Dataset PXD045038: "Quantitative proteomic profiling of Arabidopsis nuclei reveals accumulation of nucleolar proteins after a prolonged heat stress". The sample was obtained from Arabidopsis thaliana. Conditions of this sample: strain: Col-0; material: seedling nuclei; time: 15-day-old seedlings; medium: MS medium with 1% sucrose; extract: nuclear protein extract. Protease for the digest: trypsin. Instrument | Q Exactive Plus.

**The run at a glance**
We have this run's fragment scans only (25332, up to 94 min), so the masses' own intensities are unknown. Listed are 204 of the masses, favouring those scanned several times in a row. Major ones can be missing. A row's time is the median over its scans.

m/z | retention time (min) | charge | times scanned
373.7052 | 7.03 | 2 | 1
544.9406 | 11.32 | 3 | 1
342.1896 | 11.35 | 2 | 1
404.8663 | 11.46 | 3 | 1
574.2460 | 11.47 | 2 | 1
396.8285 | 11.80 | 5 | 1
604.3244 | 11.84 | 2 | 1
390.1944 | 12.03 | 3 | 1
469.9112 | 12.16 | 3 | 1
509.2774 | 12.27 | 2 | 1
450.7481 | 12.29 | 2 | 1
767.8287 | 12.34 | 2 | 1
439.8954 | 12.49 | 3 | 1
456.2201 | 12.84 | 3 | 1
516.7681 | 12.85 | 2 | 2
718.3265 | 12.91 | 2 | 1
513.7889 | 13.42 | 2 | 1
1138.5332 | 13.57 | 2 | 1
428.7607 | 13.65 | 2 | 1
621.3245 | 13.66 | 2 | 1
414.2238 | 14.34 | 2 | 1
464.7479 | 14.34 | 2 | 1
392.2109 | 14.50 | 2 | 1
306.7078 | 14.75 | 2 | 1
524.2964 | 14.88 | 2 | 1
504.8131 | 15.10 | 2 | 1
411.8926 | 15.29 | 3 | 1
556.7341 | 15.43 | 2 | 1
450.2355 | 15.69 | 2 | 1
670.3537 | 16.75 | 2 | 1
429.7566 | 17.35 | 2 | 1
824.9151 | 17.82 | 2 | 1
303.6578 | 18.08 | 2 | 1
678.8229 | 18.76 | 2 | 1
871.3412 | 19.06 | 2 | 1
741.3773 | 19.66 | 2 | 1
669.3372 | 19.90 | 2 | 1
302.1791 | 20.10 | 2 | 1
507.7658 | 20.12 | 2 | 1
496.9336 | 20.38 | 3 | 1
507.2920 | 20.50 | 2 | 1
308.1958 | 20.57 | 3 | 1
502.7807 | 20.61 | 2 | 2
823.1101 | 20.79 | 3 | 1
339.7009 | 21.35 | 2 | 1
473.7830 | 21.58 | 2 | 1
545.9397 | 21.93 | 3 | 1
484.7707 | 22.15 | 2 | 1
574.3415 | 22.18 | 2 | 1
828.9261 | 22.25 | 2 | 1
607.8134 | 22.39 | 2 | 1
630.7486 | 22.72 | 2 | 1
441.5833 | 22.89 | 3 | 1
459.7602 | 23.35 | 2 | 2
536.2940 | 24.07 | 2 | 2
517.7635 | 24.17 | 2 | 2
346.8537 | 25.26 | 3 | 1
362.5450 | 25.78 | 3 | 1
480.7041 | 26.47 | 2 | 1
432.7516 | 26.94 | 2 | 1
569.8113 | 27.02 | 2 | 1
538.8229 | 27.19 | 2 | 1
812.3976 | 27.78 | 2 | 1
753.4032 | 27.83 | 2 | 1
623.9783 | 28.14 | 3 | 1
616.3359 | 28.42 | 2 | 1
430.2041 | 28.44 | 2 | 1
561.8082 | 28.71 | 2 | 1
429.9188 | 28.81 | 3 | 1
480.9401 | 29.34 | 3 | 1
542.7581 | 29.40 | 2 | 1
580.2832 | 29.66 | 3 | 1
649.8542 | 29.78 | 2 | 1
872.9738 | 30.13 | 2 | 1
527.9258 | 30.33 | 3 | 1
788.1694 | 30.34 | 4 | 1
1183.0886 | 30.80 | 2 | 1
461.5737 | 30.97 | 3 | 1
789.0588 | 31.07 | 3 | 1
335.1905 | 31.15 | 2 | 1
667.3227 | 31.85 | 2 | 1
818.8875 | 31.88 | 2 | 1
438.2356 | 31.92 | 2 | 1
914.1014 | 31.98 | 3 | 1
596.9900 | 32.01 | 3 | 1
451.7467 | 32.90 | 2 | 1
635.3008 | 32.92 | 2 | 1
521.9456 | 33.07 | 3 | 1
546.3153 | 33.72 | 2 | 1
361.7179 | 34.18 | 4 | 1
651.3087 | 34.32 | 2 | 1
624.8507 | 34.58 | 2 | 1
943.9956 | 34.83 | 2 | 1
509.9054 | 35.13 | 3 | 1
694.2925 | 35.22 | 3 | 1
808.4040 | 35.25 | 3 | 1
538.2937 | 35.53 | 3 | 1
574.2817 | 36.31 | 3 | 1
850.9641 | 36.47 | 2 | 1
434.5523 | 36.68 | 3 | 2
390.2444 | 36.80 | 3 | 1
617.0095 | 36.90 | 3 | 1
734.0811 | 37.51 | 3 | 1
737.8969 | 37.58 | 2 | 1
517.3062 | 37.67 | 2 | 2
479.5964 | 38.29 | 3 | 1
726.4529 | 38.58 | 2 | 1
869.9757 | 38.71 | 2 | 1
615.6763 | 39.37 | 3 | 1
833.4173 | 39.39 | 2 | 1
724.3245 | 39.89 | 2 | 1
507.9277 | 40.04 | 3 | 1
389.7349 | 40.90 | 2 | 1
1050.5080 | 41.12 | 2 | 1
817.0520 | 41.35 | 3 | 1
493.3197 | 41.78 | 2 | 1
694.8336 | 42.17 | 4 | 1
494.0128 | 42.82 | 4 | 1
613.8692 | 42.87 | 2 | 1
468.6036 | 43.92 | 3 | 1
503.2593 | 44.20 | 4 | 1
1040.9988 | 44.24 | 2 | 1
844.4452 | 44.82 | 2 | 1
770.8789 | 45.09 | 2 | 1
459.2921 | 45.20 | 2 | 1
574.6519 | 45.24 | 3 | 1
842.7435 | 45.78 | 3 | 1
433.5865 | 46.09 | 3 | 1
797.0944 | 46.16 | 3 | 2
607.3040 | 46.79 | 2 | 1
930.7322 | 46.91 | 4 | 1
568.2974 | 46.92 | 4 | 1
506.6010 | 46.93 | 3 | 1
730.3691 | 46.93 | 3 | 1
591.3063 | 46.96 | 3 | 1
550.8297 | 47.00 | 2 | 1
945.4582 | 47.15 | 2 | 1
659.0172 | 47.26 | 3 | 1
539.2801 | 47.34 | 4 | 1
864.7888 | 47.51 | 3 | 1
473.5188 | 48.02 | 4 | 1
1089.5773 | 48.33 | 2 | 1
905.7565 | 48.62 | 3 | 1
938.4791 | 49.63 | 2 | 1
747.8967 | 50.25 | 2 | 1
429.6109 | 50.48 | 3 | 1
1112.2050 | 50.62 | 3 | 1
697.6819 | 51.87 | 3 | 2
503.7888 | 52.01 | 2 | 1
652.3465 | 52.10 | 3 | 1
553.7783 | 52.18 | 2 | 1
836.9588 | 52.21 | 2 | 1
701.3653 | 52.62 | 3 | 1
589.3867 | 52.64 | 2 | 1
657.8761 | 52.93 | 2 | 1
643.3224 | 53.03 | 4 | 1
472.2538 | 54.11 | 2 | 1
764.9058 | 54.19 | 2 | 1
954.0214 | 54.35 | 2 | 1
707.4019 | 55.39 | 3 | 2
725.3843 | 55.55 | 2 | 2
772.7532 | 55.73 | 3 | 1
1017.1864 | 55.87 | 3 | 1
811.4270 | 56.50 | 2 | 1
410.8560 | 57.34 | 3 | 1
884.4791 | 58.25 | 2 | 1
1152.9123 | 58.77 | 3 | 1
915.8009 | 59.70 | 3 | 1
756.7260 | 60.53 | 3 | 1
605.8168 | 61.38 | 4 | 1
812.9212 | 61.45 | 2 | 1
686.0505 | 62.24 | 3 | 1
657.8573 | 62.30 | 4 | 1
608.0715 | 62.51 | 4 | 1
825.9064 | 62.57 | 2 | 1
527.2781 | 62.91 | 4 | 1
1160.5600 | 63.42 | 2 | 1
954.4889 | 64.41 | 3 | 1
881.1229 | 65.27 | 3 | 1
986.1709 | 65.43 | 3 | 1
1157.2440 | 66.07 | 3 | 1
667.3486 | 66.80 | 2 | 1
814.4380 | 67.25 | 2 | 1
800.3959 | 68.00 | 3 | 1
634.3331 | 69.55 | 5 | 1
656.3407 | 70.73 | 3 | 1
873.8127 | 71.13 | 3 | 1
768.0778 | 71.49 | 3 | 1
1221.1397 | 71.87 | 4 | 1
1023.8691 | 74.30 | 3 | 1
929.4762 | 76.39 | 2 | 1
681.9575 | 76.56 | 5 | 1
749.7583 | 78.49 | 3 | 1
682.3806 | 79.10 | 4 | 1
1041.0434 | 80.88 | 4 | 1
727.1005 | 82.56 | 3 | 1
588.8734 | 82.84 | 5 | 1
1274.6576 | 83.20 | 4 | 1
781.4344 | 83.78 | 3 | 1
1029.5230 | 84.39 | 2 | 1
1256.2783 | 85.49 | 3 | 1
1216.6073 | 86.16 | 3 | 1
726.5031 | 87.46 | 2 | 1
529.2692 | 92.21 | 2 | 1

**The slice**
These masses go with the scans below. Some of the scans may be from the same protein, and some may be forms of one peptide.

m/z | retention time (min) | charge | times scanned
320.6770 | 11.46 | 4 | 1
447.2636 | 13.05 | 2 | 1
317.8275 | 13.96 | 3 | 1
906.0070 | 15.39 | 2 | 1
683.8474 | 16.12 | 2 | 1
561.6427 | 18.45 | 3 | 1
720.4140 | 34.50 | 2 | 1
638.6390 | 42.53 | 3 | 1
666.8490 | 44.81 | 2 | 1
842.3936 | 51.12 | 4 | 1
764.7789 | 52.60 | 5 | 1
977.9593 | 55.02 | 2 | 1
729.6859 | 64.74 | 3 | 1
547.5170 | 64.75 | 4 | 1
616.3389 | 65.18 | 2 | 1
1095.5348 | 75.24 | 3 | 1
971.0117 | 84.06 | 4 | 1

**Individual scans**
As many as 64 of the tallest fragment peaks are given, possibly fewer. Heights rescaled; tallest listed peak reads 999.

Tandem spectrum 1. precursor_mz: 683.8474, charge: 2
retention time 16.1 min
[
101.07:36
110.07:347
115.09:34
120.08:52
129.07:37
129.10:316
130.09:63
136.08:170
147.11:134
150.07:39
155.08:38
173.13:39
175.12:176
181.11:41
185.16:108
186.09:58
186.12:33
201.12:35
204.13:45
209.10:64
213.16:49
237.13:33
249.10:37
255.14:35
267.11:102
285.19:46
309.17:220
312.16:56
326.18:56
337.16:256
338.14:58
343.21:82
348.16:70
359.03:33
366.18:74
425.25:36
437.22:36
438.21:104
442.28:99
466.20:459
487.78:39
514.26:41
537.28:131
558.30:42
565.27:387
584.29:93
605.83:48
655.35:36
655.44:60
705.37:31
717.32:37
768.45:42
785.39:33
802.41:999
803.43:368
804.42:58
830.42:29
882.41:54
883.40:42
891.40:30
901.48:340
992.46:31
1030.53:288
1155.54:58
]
Ranked matches:
* GAAHEVPFSQPAR (confidence 99%)
Fragment matches: a2 = 101.07, immonium H = 110.07, immonium F = 120.08, b2 = 129.07, y1 = 175.12, int(AH-CO) = 181.11, int(AH) = 209.10, int(HE-H2O) = 249.10, int(HE) = 267.11, a4 = 309.17, y3-NH3 = 326.18, b4 = 337.16, y3 = 343.21, int(HEV-H2O) = 348.16, int(HEV) = 366.18, int(AHEV) = 437.22, a5 = 438.21, b5 = 466.20, a6 = 537.28, y5 = 558.30, b6 = 565.27, y10²⁺ = 584.29, y6 = 705.37, y7-NH3 = 785.39, y7 = 802.41, y8 = 901.48, y9 = 1030.53

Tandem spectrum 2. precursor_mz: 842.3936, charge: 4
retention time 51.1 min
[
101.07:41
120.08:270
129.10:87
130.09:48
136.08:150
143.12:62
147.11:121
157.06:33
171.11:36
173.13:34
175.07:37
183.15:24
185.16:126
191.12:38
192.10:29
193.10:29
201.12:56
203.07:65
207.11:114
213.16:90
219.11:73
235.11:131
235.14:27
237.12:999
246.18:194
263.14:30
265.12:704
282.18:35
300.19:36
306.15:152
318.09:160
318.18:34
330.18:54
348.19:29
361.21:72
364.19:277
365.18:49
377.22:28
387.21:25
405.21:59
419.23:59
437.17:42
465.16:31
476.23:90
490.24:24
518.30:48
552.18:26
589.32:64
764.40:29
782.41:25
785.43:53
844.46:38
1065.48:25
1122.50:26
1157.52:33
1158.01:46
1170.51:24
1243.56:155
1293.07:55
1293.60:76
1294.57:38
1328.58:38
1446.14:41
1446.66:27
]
Ranked matches: unassigned

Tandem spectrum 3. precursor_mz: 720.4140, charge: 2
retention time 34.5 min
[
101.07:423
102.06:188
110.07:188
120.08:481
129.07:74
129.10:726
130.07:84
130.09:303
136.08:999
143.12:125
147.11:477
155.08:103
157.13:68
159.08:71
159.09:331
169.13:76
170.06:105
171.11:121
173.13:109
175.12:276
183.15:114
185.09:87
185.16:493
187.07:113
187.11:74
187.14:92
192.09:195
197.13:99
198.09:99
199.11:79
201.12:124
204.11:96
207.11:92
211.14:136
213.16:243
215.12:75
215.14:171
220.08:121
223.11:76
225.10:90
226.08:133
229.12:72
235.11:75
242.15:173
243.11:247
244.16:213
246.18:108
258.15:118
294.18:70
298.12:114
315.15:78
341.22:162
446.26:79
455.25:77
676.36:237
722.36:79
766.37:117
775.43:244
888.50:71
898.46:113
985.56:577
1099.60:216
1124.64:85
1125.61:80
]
Ranked matches:
* VLQNPIVTEVAEK (confidence 99%)
Fragment matches: immonium Q = 101.07, immonium E = 102.06, y1-H2O = 129.10, y1-NH3 = 130.09, y1 = 147.11, a2 = 185.16, b2 = 213.16, y2-H2O = 258.15, b3 = 341.22, y4 = 446.26, b4 = 455.25, y6 = 676.36, y7 = 775.43, y8 = 888.50, y9 = 985.56, y10 = 1099.60

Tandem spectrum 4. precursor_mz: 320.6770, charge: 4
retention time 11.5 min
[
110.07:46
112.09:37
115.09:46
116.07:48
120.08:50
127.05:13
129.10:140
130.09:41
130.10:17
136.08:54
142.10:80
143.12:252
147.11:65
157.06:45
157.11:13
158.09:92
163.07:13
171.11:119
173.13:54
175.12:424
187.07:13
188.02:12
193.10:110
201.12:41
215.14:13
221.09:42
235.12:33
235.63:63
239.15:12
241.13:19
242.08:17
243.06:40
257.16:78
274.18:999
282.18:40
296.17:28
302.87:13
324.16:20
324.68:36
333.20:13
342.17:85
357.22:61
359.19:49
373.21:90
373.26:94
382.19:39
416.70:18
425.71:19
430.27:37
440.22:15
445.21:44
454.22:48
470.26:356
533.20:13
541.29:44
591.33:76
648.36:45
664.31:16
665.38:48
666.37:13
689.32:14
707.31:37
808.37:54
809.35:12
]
Ranked matches:
* VTRPHGN[Deamidated]SGVVR (confidence 95%)
Fragment matches: immonium H = 110.07, immonium R-NH3 = 112.09, y1-H2O = 157.11, y1-NH3 = 158.09, a2 = 173.13, y1 = 175.12, b2 = 201.12, int(PH) = 235.12, y2-NH3 = 257.16, y2 = 274.18, b5²⁺ = 296.17, b6²⁺ = 324.68, b3 = 357.22, y3 = 373.26, b7²⁺ = 382.19, b8-H2O²⁺ = 416.70, b8²⁺ = 425.71, y4 = 430.27, b9-H2O²⁺ = 445.21, b9²⁺ = 454.22, b5 = 591.33, b6 = 648.36

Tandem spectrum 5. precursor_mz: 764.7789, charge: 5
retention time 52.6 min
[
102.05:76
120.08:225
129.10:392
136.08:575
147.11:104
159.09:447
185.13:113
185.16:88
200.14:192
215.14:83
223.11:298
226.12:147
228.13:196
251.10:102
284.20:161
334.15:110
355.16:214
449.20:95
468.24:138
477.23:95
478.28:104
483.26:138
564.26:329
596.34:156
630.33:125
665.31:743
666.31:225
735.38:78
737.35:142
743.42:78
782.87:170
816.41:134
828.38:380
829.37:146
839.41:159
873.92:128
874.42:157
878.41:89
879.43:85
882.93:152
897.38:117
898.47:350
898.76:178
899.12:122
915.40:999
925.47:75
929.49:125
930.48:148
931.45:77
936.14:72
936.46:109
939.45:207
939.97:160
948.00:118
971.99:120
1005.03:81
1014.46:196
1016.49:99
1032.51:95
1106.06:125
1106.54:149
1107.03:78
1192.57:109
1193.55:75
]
Ranked matches:
* NIIHGSDGPETAKDEISLWFKPQELVSYTSNSEK (confidence 99%)
Fragment matches: immonium E = 102.05, immonium F = 120.08, y1-H2O = 129.10, immonium Y = 136.08, y1 = 147.11, immonium W = 159.09, a2 = 200.14, int(SY-CO) = 223.11, int(PQ) = 226.12, b2 = 228.13, int(SY) = 251.10, y8-H2O²⁺ = 449.20, y4 = 477.23, b4 = 478.28, int(KPQE) = 483.26, y5 = 564.26, y6 = 665.31, b7 = 737.35, b15²⁺ = 782.87, y7 = 828.38, b16²⁺ = 839.41, b17-H2O²⁺ = 873.92, b17-NH3²⁺ = 874.42, b17²⁺ = 882.93, y8-H2O = 897.38, y8 = 915.40, b25³⁺ = 936.14, b18²⁺ = 939.45, y16²⁺ = 971.99, y9 = 1014.46, b19²⁺ = 1032.51, b20²⁺ = 1106.06, b12 = 1192.57

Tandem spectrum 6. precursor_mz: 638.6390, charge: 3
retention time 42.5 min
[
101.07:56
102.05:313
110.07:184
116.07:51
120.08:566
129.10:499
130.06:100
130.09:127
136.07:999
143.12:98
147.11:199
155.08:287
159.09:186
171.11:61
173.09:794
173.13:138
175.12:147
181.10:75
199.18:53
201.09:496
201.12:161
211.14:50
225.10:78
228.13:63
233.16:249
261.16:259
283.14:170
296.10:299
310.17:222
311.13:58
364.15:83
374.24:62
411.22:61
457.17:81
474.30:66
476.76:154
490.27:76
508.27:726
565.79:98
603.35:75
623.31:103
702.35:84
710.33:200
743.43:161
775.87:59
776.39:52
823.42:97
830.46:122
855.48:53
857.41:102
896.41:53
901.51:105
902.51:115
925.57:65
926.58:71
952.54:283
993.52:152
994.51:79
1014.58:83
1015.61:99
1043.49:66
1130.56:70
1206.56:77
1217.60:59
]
Ranked matches:
* AEYFWSHGLISDPTYK (confidence 99%)
Fragment matches: immonium E = 102.05, immonium H = 110.07, immonium F = 120.08, y1-H2O = 129.10, y1-NH3 = 130.09, immonium Y = 136.07, int(GL-CO) = 143.12, y1 = 147.11, immonium W = 159.09, int(GL) = 171.11, a2 = 173.09, int(IS-CO) = 173.13, b2 = 201.09, int(IS) = 201.12, int(SH) = 225.10, y2 = 310.17, b3 = 364.15, y3 = 411.22, y4-H2O = 490.27, y4 = 508.27, y10²⁺ = 565.79, y5 = 623.31, y12²⁺ = 702.35, y6 = 710.33, y13²⁺ = 775.87, y7 = 823.42, y14²⁺ = 857.41, y9 = 993.52, y10 = 1130.56, y11 = 1217.60

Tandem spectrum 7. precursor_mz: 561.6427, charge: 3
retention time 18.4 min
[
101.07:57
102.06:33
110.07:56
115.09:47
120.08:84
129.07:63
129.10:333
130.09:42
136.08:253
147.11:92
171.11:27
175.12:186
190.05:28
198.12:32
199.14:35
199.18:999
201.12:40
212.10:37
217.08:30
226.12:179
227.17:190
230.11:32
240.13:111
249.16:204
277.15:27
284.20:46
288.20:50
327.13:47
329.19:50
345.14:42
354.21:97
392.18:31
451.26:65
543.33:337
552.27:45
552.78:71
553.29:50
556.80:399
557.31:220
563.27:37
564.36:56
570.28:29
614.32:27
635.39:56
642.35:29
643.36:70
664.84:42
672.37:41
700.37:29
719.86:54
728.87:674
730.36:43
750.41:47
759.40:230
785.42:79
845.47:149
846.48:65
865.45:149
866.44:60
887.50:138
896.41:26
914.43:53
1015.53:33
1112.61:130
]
Ranked matches:
* LIGATDPQKSEPGTIR (confidence 99%)
Fragment matches: immonium Q = 101.07, immonium E = 102.06, int(GA) = 129.07, int(IG) = 171.11, y1 = 175.12, int(PQ-CO) = 198.12, a2 = 199.18, int(TD) = 217.08, int(PQ) = 226.12, b2 = 227.17, b3 = 284.20, y2 = 288.20, int(GATD) = 345.14, int(PQK) = 354.21, y5 = 543.33, b6-H2O = 553.29, y10²⁺ = 556.80, int(PQKSE) = 570.28, y11²⁺ = 614.32, y12²⁺ = 664.84, y6 = 672.37, y13²⁺ = 700.37, y14-H2O²⁺ = 719.86, y14²⁺ = 728.87, y7 = 759.40, y15²⁺ = 785.42, y8 = 887.50, y9 = 1015.53, y10 = 1112.61

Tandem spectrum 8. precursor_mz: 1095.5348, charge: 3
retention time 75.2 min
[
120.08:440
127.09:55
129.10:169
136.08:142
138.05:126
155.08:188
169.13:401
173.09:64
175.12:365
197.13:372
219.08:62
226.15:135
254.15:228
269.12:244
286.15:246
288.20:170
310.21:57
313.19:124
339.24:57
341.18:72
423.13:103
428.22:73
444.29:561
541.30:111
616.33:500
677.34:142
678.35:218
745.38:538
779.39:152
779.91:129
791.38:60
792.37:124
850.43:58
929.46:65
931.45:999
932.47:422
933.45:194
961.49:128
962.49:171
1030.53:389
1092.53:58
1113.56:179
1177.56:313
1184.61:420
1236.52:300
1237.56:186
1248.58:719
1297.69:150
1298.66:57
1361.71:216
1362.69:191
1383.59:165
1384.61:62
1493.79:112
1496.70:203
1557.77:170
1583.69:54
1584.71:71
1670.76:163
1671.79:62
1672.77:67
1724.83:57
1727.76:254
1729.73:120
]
Ranked matches:
* ERPFFNGLC[Carbamidomethyl]DFLSSGPVIAM[Oxidation]VWEGDGVIR (confidence 99%)
Fragment matches: immonium F = 120.08, int(GP-CO) = 127.09, int(GP) = 155.08, int(PV-CO) = 169.13, y1 = 175.12, int(PV) = 197.13, int(AM[Oxidation]) = 219.08, int(GPV) = 254.15, b2-NH3 = 269.12, b2 = 286.15, y2 = 288.20, int(PVI) = 310.21, int(SGPV) = 341.18, int(C[Carbamidomethyl]DF) = 423.13, y4 = 444.29, y5-H2O = 541.30, y6 = 616.33, b5 = 677.34, y7 = 745.38, b6 = 791.38, b13²⁺ = 792.37, y8 = 931.45, b8 = 961.49, y9 = 1030.53, y10-CH4SO = 1113.56, y10 = 1177.56, y11 = 1248.58, y12-CH4SO = 1297.69, y12 = 1361.71, b12 = 1496.70, b14 = 1670.76, b15 = 1727.76

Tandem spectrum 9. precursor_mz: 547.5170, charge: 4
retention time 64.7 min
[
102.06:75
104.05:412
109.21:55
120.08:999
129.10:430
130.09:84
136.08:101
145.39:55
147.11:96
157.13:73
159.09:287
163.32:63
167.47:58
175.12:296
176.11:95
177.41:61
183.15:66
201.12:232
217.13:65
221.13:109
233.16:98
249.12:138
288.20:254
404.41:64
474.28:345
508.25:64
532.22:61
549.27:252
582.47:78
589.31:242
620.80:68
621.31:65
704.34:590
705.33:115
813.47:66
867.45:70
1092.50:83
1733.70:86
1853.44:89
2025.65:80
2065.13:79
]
Ranked matches:
* FTKDEKDLFDIMDDWLR (confidence 90%)
Fragment matches: immonium E = 102.06, immonium M = 104.05, immonium F = 120.08, immonium W = 159.09, y1 = 175.12, a2 = 221.13, b2 = 249.12, y2 = 288.20, y3 = 474.28, y4 = 589.31, y5 = 704.34

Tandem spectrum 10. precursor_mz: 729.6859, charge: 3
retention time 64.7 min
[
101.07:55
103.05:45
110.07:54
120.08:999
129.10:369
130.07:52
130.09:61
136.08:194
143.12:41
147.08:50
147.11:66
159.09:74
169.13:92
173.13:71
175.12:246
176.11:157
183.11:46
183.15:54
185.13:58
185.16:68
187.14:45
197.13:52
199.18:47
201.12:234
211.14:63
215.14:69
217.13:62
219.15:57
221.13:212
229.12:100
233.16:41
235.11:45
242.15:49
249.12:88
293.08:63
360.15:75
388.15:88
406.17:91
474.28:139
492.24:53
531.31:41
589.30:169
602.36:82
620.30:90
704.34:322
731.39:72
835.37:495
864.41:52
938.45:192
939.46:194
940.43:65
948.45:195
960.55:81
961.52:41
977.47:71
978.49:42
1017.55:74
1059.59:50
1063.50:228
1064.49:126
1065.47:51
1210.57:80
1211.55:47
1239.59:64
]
The same neutral mass as scan 9, at another charge and at about the same time. Shared peaks include that scan's b2, y1, y3, y4 and y5.
Ranked matches:
* FTKDEKDLFDIMDDWLR (confidence 99%)
Fragment matches: immonium F = 120.08, immonium W = 159.09, y1 = 175.12, int(DL-CO) = 201.12, a2 = 221.13, int(DL) = 229.12, b2 = 249.12, int(DIM) = 360.15, y3 = 474.28, b4 = 492.24, y4 = 589.30, b10²⁺ = 620.30, y5 = 704.34, y6 = 835.37, b7 = 864.41, y7 = 948.45, y8 = 1063.50, y9 = 1210.57, b10 = 1239.59

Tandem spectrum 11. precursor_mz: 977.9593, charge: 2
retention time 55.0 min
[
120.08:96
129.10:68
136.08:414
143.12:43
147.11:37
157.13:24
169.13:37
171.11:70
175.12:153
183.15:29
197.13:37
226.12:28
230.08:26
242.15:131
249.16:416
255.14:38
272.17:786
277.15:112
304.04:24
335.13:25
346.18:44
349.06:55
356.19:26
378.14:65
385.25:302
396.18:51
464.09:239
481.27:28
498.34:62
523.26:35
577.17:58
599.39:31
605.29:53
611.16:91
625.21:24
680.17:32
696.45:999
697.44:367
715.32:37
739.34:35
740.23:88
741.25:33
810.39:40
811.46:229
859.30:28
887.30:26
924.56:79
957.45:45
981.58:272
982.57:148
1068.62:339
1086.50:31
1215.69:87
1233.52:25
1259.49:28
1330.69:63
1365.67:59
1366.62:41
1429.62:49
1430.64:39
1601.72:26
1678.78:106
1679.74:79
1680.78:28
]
Ranked matches:
* GIAIGNPVM[Oxidation]EFATDFNSR (confidence 90%)
Fragment matches: immonium F = 120.08, a2 = 143.12, b2 = 171.11, y1 = 175.12, b3 = 242.15, y4 = 523.26, y12²⁺ = 715.32, y6 = 739.34, y7 = 810.39, y8 = 957.45, y9 = 1086.50, y10 = 1233.52, y12 = 1429.62

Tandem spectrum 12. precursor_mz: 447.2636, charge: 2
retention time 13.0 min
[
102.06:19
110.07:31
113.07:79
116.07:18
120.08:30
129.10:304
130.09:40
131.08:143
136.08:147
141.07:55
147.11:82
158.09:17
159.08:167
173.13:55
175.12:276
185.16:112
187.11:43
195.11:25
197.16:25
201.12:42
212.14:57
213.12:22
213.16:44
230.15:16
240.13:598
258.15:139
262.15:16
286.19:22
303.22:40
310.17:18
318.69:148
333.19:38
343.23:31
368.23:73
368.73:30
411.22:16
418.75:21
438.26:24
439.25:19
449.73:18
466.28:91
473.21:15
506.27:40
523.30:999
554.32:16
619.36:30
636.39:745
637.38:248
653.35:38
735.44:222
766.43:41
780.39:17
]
Ranked matches:
* GTVLGYKR (confidence 99%)
Fragment matches: a2 = 131.08, immonium Y = 136.08, b2-H2O = 141.07, y1-NH3 = 158.09, b2 = 159.08, int(TV-CO) = 173.13, y1 = 175.12, int(VL-CO) = 185.16, int(TV) = 201.12, int(VL) = 213.16, a3 = 230.15, b3-H2O = 240.13, b3 = 258.15, y4²⁺ = 262.15, y2-NH3 = 286.19, y2 = 303.22, y5²⁺ = 318.69, y6²⁺ = 368.23, y7²⁺ = 418.75, precursor-H2O²⁺ = 438.26, y3 = 466.28, y4-NH3 = 506.27, y4 = 523.30, y5-NH3 = 619.36, y5 = 636.39, y6 = 735.44

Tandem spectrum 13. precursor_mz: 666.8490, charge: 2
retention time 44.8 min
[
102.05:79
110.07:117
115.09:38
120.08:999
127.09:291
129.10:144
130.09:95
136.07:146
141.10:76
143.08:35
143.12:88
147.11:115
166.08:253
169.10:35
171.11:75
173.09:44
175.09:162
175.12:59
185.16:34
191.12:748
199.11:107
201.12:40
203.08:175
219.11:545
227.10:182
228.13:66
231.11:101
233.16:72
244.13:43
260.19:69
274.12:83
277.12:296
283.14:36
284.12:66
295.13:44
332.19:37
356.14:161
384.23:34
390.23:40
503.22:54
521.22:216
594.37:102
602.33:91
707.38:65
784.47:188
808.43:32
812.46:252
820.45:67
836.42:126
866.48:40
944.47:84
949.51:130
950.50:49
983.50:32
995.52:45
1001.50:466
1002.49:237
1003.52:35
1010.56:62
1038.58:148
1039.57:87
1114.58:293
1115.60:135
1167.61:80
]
Ranked matches:
* AFLGGRPLPEEF (confidence 99%)
Fragment matches: immonium E = 102.05, immonium F = 120.08, int(LG-CO) = 143.12, y1 = 166.08, int(LG) = 171.11, a2 = 191.12, int(PE-CO) = 199.11, b2 = 219.11, int(PE) = 227.10, int(LGG) = 228.13, y2-H2O = 277.12, y2 = 295.13, b3 = 332.19, int(PEE) = 356.14, int(LGGR) = 384.23, y4-H2O = 503.22, y4 = 521.22, b6 = 602.33, a8 = 784.47, b8 = 812.46, y8 = 944.47, y9-H2O = 983.50, y9 = 1001.50, b10 = 1038.58, y10 = 1114.58, b11 = 1167.61

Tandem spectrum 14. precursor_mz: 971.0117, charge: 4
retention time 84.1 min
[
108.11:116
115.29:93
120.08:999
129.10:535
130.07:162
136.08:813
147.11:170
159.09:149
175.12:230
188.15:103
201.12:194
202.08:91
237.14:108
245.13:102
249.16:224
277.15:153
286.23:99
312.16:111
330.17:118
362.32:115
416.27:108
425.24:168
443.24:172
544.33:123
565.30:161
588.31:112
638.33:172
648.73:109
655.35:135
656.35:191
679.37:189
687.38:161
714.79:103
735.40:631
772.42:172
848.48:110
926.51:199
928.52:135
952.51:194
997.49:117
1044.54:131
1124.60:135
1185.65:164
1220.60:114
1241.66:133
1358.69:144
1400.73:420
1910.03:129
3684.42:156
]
Ranked matches:
* VIKPDADAQNIASSTEREELSLIYIEFLGIFGDVK (confidence 60%)
* anything else (confidence 40%)
Fragment matches: immonium F = 120.08, y1-H2O = 129.10, immonium Y = 136.08, y1 = 147.11, int(ELS) = 330.17, y5 = 565.30, y7 = 735.40, y8 = 848.48, y10 = 1124.60, y20²⁺ = 1185.65, y24²⁺ = 1358.69, y12 = 1400.73

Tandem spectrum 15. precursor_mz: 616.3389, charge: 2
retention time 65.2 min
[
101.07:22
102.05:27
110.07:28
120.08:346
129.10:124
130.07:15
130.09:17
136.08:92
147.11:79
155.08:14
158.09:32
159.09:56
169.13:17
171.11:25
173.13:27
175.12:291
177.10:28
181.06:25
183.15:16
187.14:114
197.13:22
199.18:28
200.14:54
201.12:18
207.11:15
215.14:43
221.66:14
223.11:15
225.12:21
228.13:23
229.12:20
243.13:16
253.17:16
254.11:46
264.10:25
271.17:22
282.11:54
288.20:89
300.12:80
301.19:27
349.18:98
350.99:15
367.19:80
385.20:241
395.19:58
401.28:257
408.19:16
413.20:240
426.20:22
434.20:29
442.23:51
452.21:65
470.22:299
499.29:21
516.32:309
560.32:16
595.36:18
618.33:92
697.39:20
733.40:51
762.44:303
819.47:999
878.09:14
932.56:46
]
Ranked matches: none found

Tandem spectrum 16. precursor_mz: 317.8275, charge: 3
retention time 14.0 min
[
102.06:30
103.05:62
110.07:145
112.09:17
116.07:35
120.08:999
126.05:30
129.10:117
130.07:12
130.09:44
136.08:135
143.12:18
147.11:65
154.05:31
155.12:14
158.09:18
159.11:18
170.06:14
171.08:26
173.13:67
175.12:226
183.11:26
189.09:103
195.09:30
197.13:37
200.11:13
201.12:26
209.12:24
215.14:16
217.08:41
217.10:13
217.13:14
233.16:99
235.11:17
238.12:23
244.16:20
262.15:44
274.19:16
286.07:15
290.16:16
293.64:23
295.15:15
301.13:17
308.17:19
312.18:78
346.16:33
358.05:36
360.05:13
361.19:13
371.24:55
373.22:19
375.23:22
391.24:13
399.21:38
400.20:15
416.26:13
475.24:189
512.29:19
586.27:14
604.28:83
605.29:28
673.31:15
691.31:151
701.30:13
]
Ranked matches:
* FLSEYHR (confidence 99%)
Fragment matches: immonium E = 102.06, immonium H = 110.07, immonium R-NH3 = 112.09, immonium F = 120.08, immonium Y = 136.08, y1-NH3 = 158.09, int(LS-CO) = 173.13, y1 = 175.12, int(LS-H2O) = 183.11, int(SE-CO) = 189.09, int(LS) = 201.12, int(SE) = 217.08, a2 = 233.16, y3²⁺ = 238.12, y4-H2O²⁺ = 293.64, y2-NH3 = 295.15, int(YH) = 301.13, y2 = 312.18, y5²⁺ = 346.16, y3 = 475.24, y4-H2O = 586.27, y4 = 604.28, y5-H2O = 673.31, y5 = 691.31

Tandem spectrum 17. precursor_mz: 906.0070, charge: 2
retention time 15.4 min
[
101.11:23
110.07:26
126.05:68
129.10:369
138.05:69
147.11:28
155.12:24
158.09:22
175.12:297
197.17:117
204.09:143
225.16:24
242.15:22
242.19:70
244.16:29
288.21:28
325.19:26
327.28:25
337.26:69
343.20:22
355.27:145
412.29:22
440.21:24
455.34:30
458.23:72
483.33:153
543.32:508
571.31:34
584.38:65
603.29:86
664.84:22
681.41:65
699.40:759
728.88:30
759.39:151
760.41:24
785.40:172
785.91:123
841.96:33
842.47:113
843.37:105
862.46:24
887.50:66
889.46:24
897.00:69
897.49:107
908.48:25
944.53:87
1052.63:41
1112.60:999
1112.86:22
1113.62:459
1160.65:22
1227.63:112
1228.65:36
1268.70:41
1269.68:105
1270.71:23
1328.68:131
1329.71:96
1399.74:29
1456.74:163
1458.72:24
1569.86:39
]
Compared with scan 7, the neutral mass is about 128.09 Da heavier. The peaks in common include scan 7's y1, y2, y5, y7, y8, y10, y12²⁺ and y15²⁺. Shifted by that mass: that scan's b2 to 355.27 (b3 here), b3 to 412.29 (b4 here).
Ranked matches:
* KLIGATDPQKSEPGTIR (confidence 99%)
Fragment matches: a1 = 101.11, y1-NH3 = 158.09, y1 = 175.12, b2-NH3 = 225.16, int(IGA) = 242.15, b2 = 242.19, y2 = 288.21, a3 = 327.28, b3-H2O = 337.26, int(IGAT) = 343.20, b3 = 355.27, b4 = 412.29, b5 = 483.33, y5 = 543.32, b6 = 584.38, y12²⁺ = 664.84, b7-H2O = 681.41, b7 = 699.40, y14²⁺ = 728.88, y7 = 759.39, y15²⁺ = 785.40, y16²⁺ = 841.96, y8 = 887.50, precursor-H2O²⁺ = 897.00, precursor-NH3²⁺ = 897.49, b10 = 1052.63, y10 = 1112.60, y11 = 1227.63, b12 = 1268.70, y12 = 1328.68, y13 = 1399.74, y14 = 1456.74

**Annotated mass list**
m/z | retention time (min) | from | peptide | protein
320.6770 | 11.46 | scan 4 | VTRPHGN[Deamidated]SGVVR | RPL35AD (or a close relative)
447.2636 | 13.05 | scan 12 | GTVLGYKR | RPL35AD (or a close relative)
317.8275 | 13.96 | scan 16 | FLSEYHR | SCPL46
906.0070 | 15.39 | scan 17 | KLIGATDPQKSEPGTIR | NDPK3 (or a close relative)
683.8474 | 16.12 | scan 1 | GAAHEVPFSQPAR | SCPL46
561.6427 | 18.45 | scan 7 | LIGATDPQKSEPGTIR | NDPK3 (or a close relative)
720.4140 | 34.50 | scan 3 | VLQNPIVTEVAEK | AKR4C8
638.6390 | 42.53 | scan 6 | AEYFWSHGLISDPTYK | SCPL46
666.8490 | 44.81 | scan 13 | AFLGGRPLPEEF | SCPL46
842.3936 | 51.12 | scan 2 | unlabelled | -
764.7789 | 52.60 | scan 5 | NIIHGSDGPETAKDEISLWFKPQELVSYTSNSEK | NDPK3
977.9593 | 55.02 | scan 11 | GIAIGNPVM[Oxidation]EFATDFNSR | SCPL46
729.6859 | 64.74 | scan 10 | FTKDEKDLFDIMDDWLR | psbD
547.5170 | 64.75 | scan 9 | FTKDEKDLFDIMDDWLR | psbD
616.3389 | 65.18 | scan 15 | unlabelled | -
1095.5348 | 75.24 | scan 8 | ERPFFNGLC[Carbamidomethyl]DFLSSGPVIAM[Oxidation]VWEGDGVIR | NDPK3
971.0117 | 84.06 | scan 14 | VIKPDADAQNIASSTEREELSLIYIEFLGIFGDVK (uncertain) | PRP39-1, if the peptide is right

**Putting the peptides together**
- Scans 1, 6, 11, 13 and 16: 5 peptides of Serine carboxypeptidase-like 46 (SCPL46, Q8VY01). These scans cover residues 206-239, 250-256, 435-447 and 454-465 of its 465 residues.
- Scans 4 and 12: 2 peptides of Large ribosomal subunit protein eL33x (RPL35AD, P51422). These scans cover residues 15-22 and 75-86 of its 111 residues. Each could also come from a close relative.
- Scans 5, 7, 8 and 17: 4 peptides of Nucleoside diphosphate kinase III, chloroplastic/mitochondrial (NDPK3, O49203). These scans cover residues 141-169, 173-189 and 199-232 of its 238 residues. 2 of the peptides could also come from a close relative.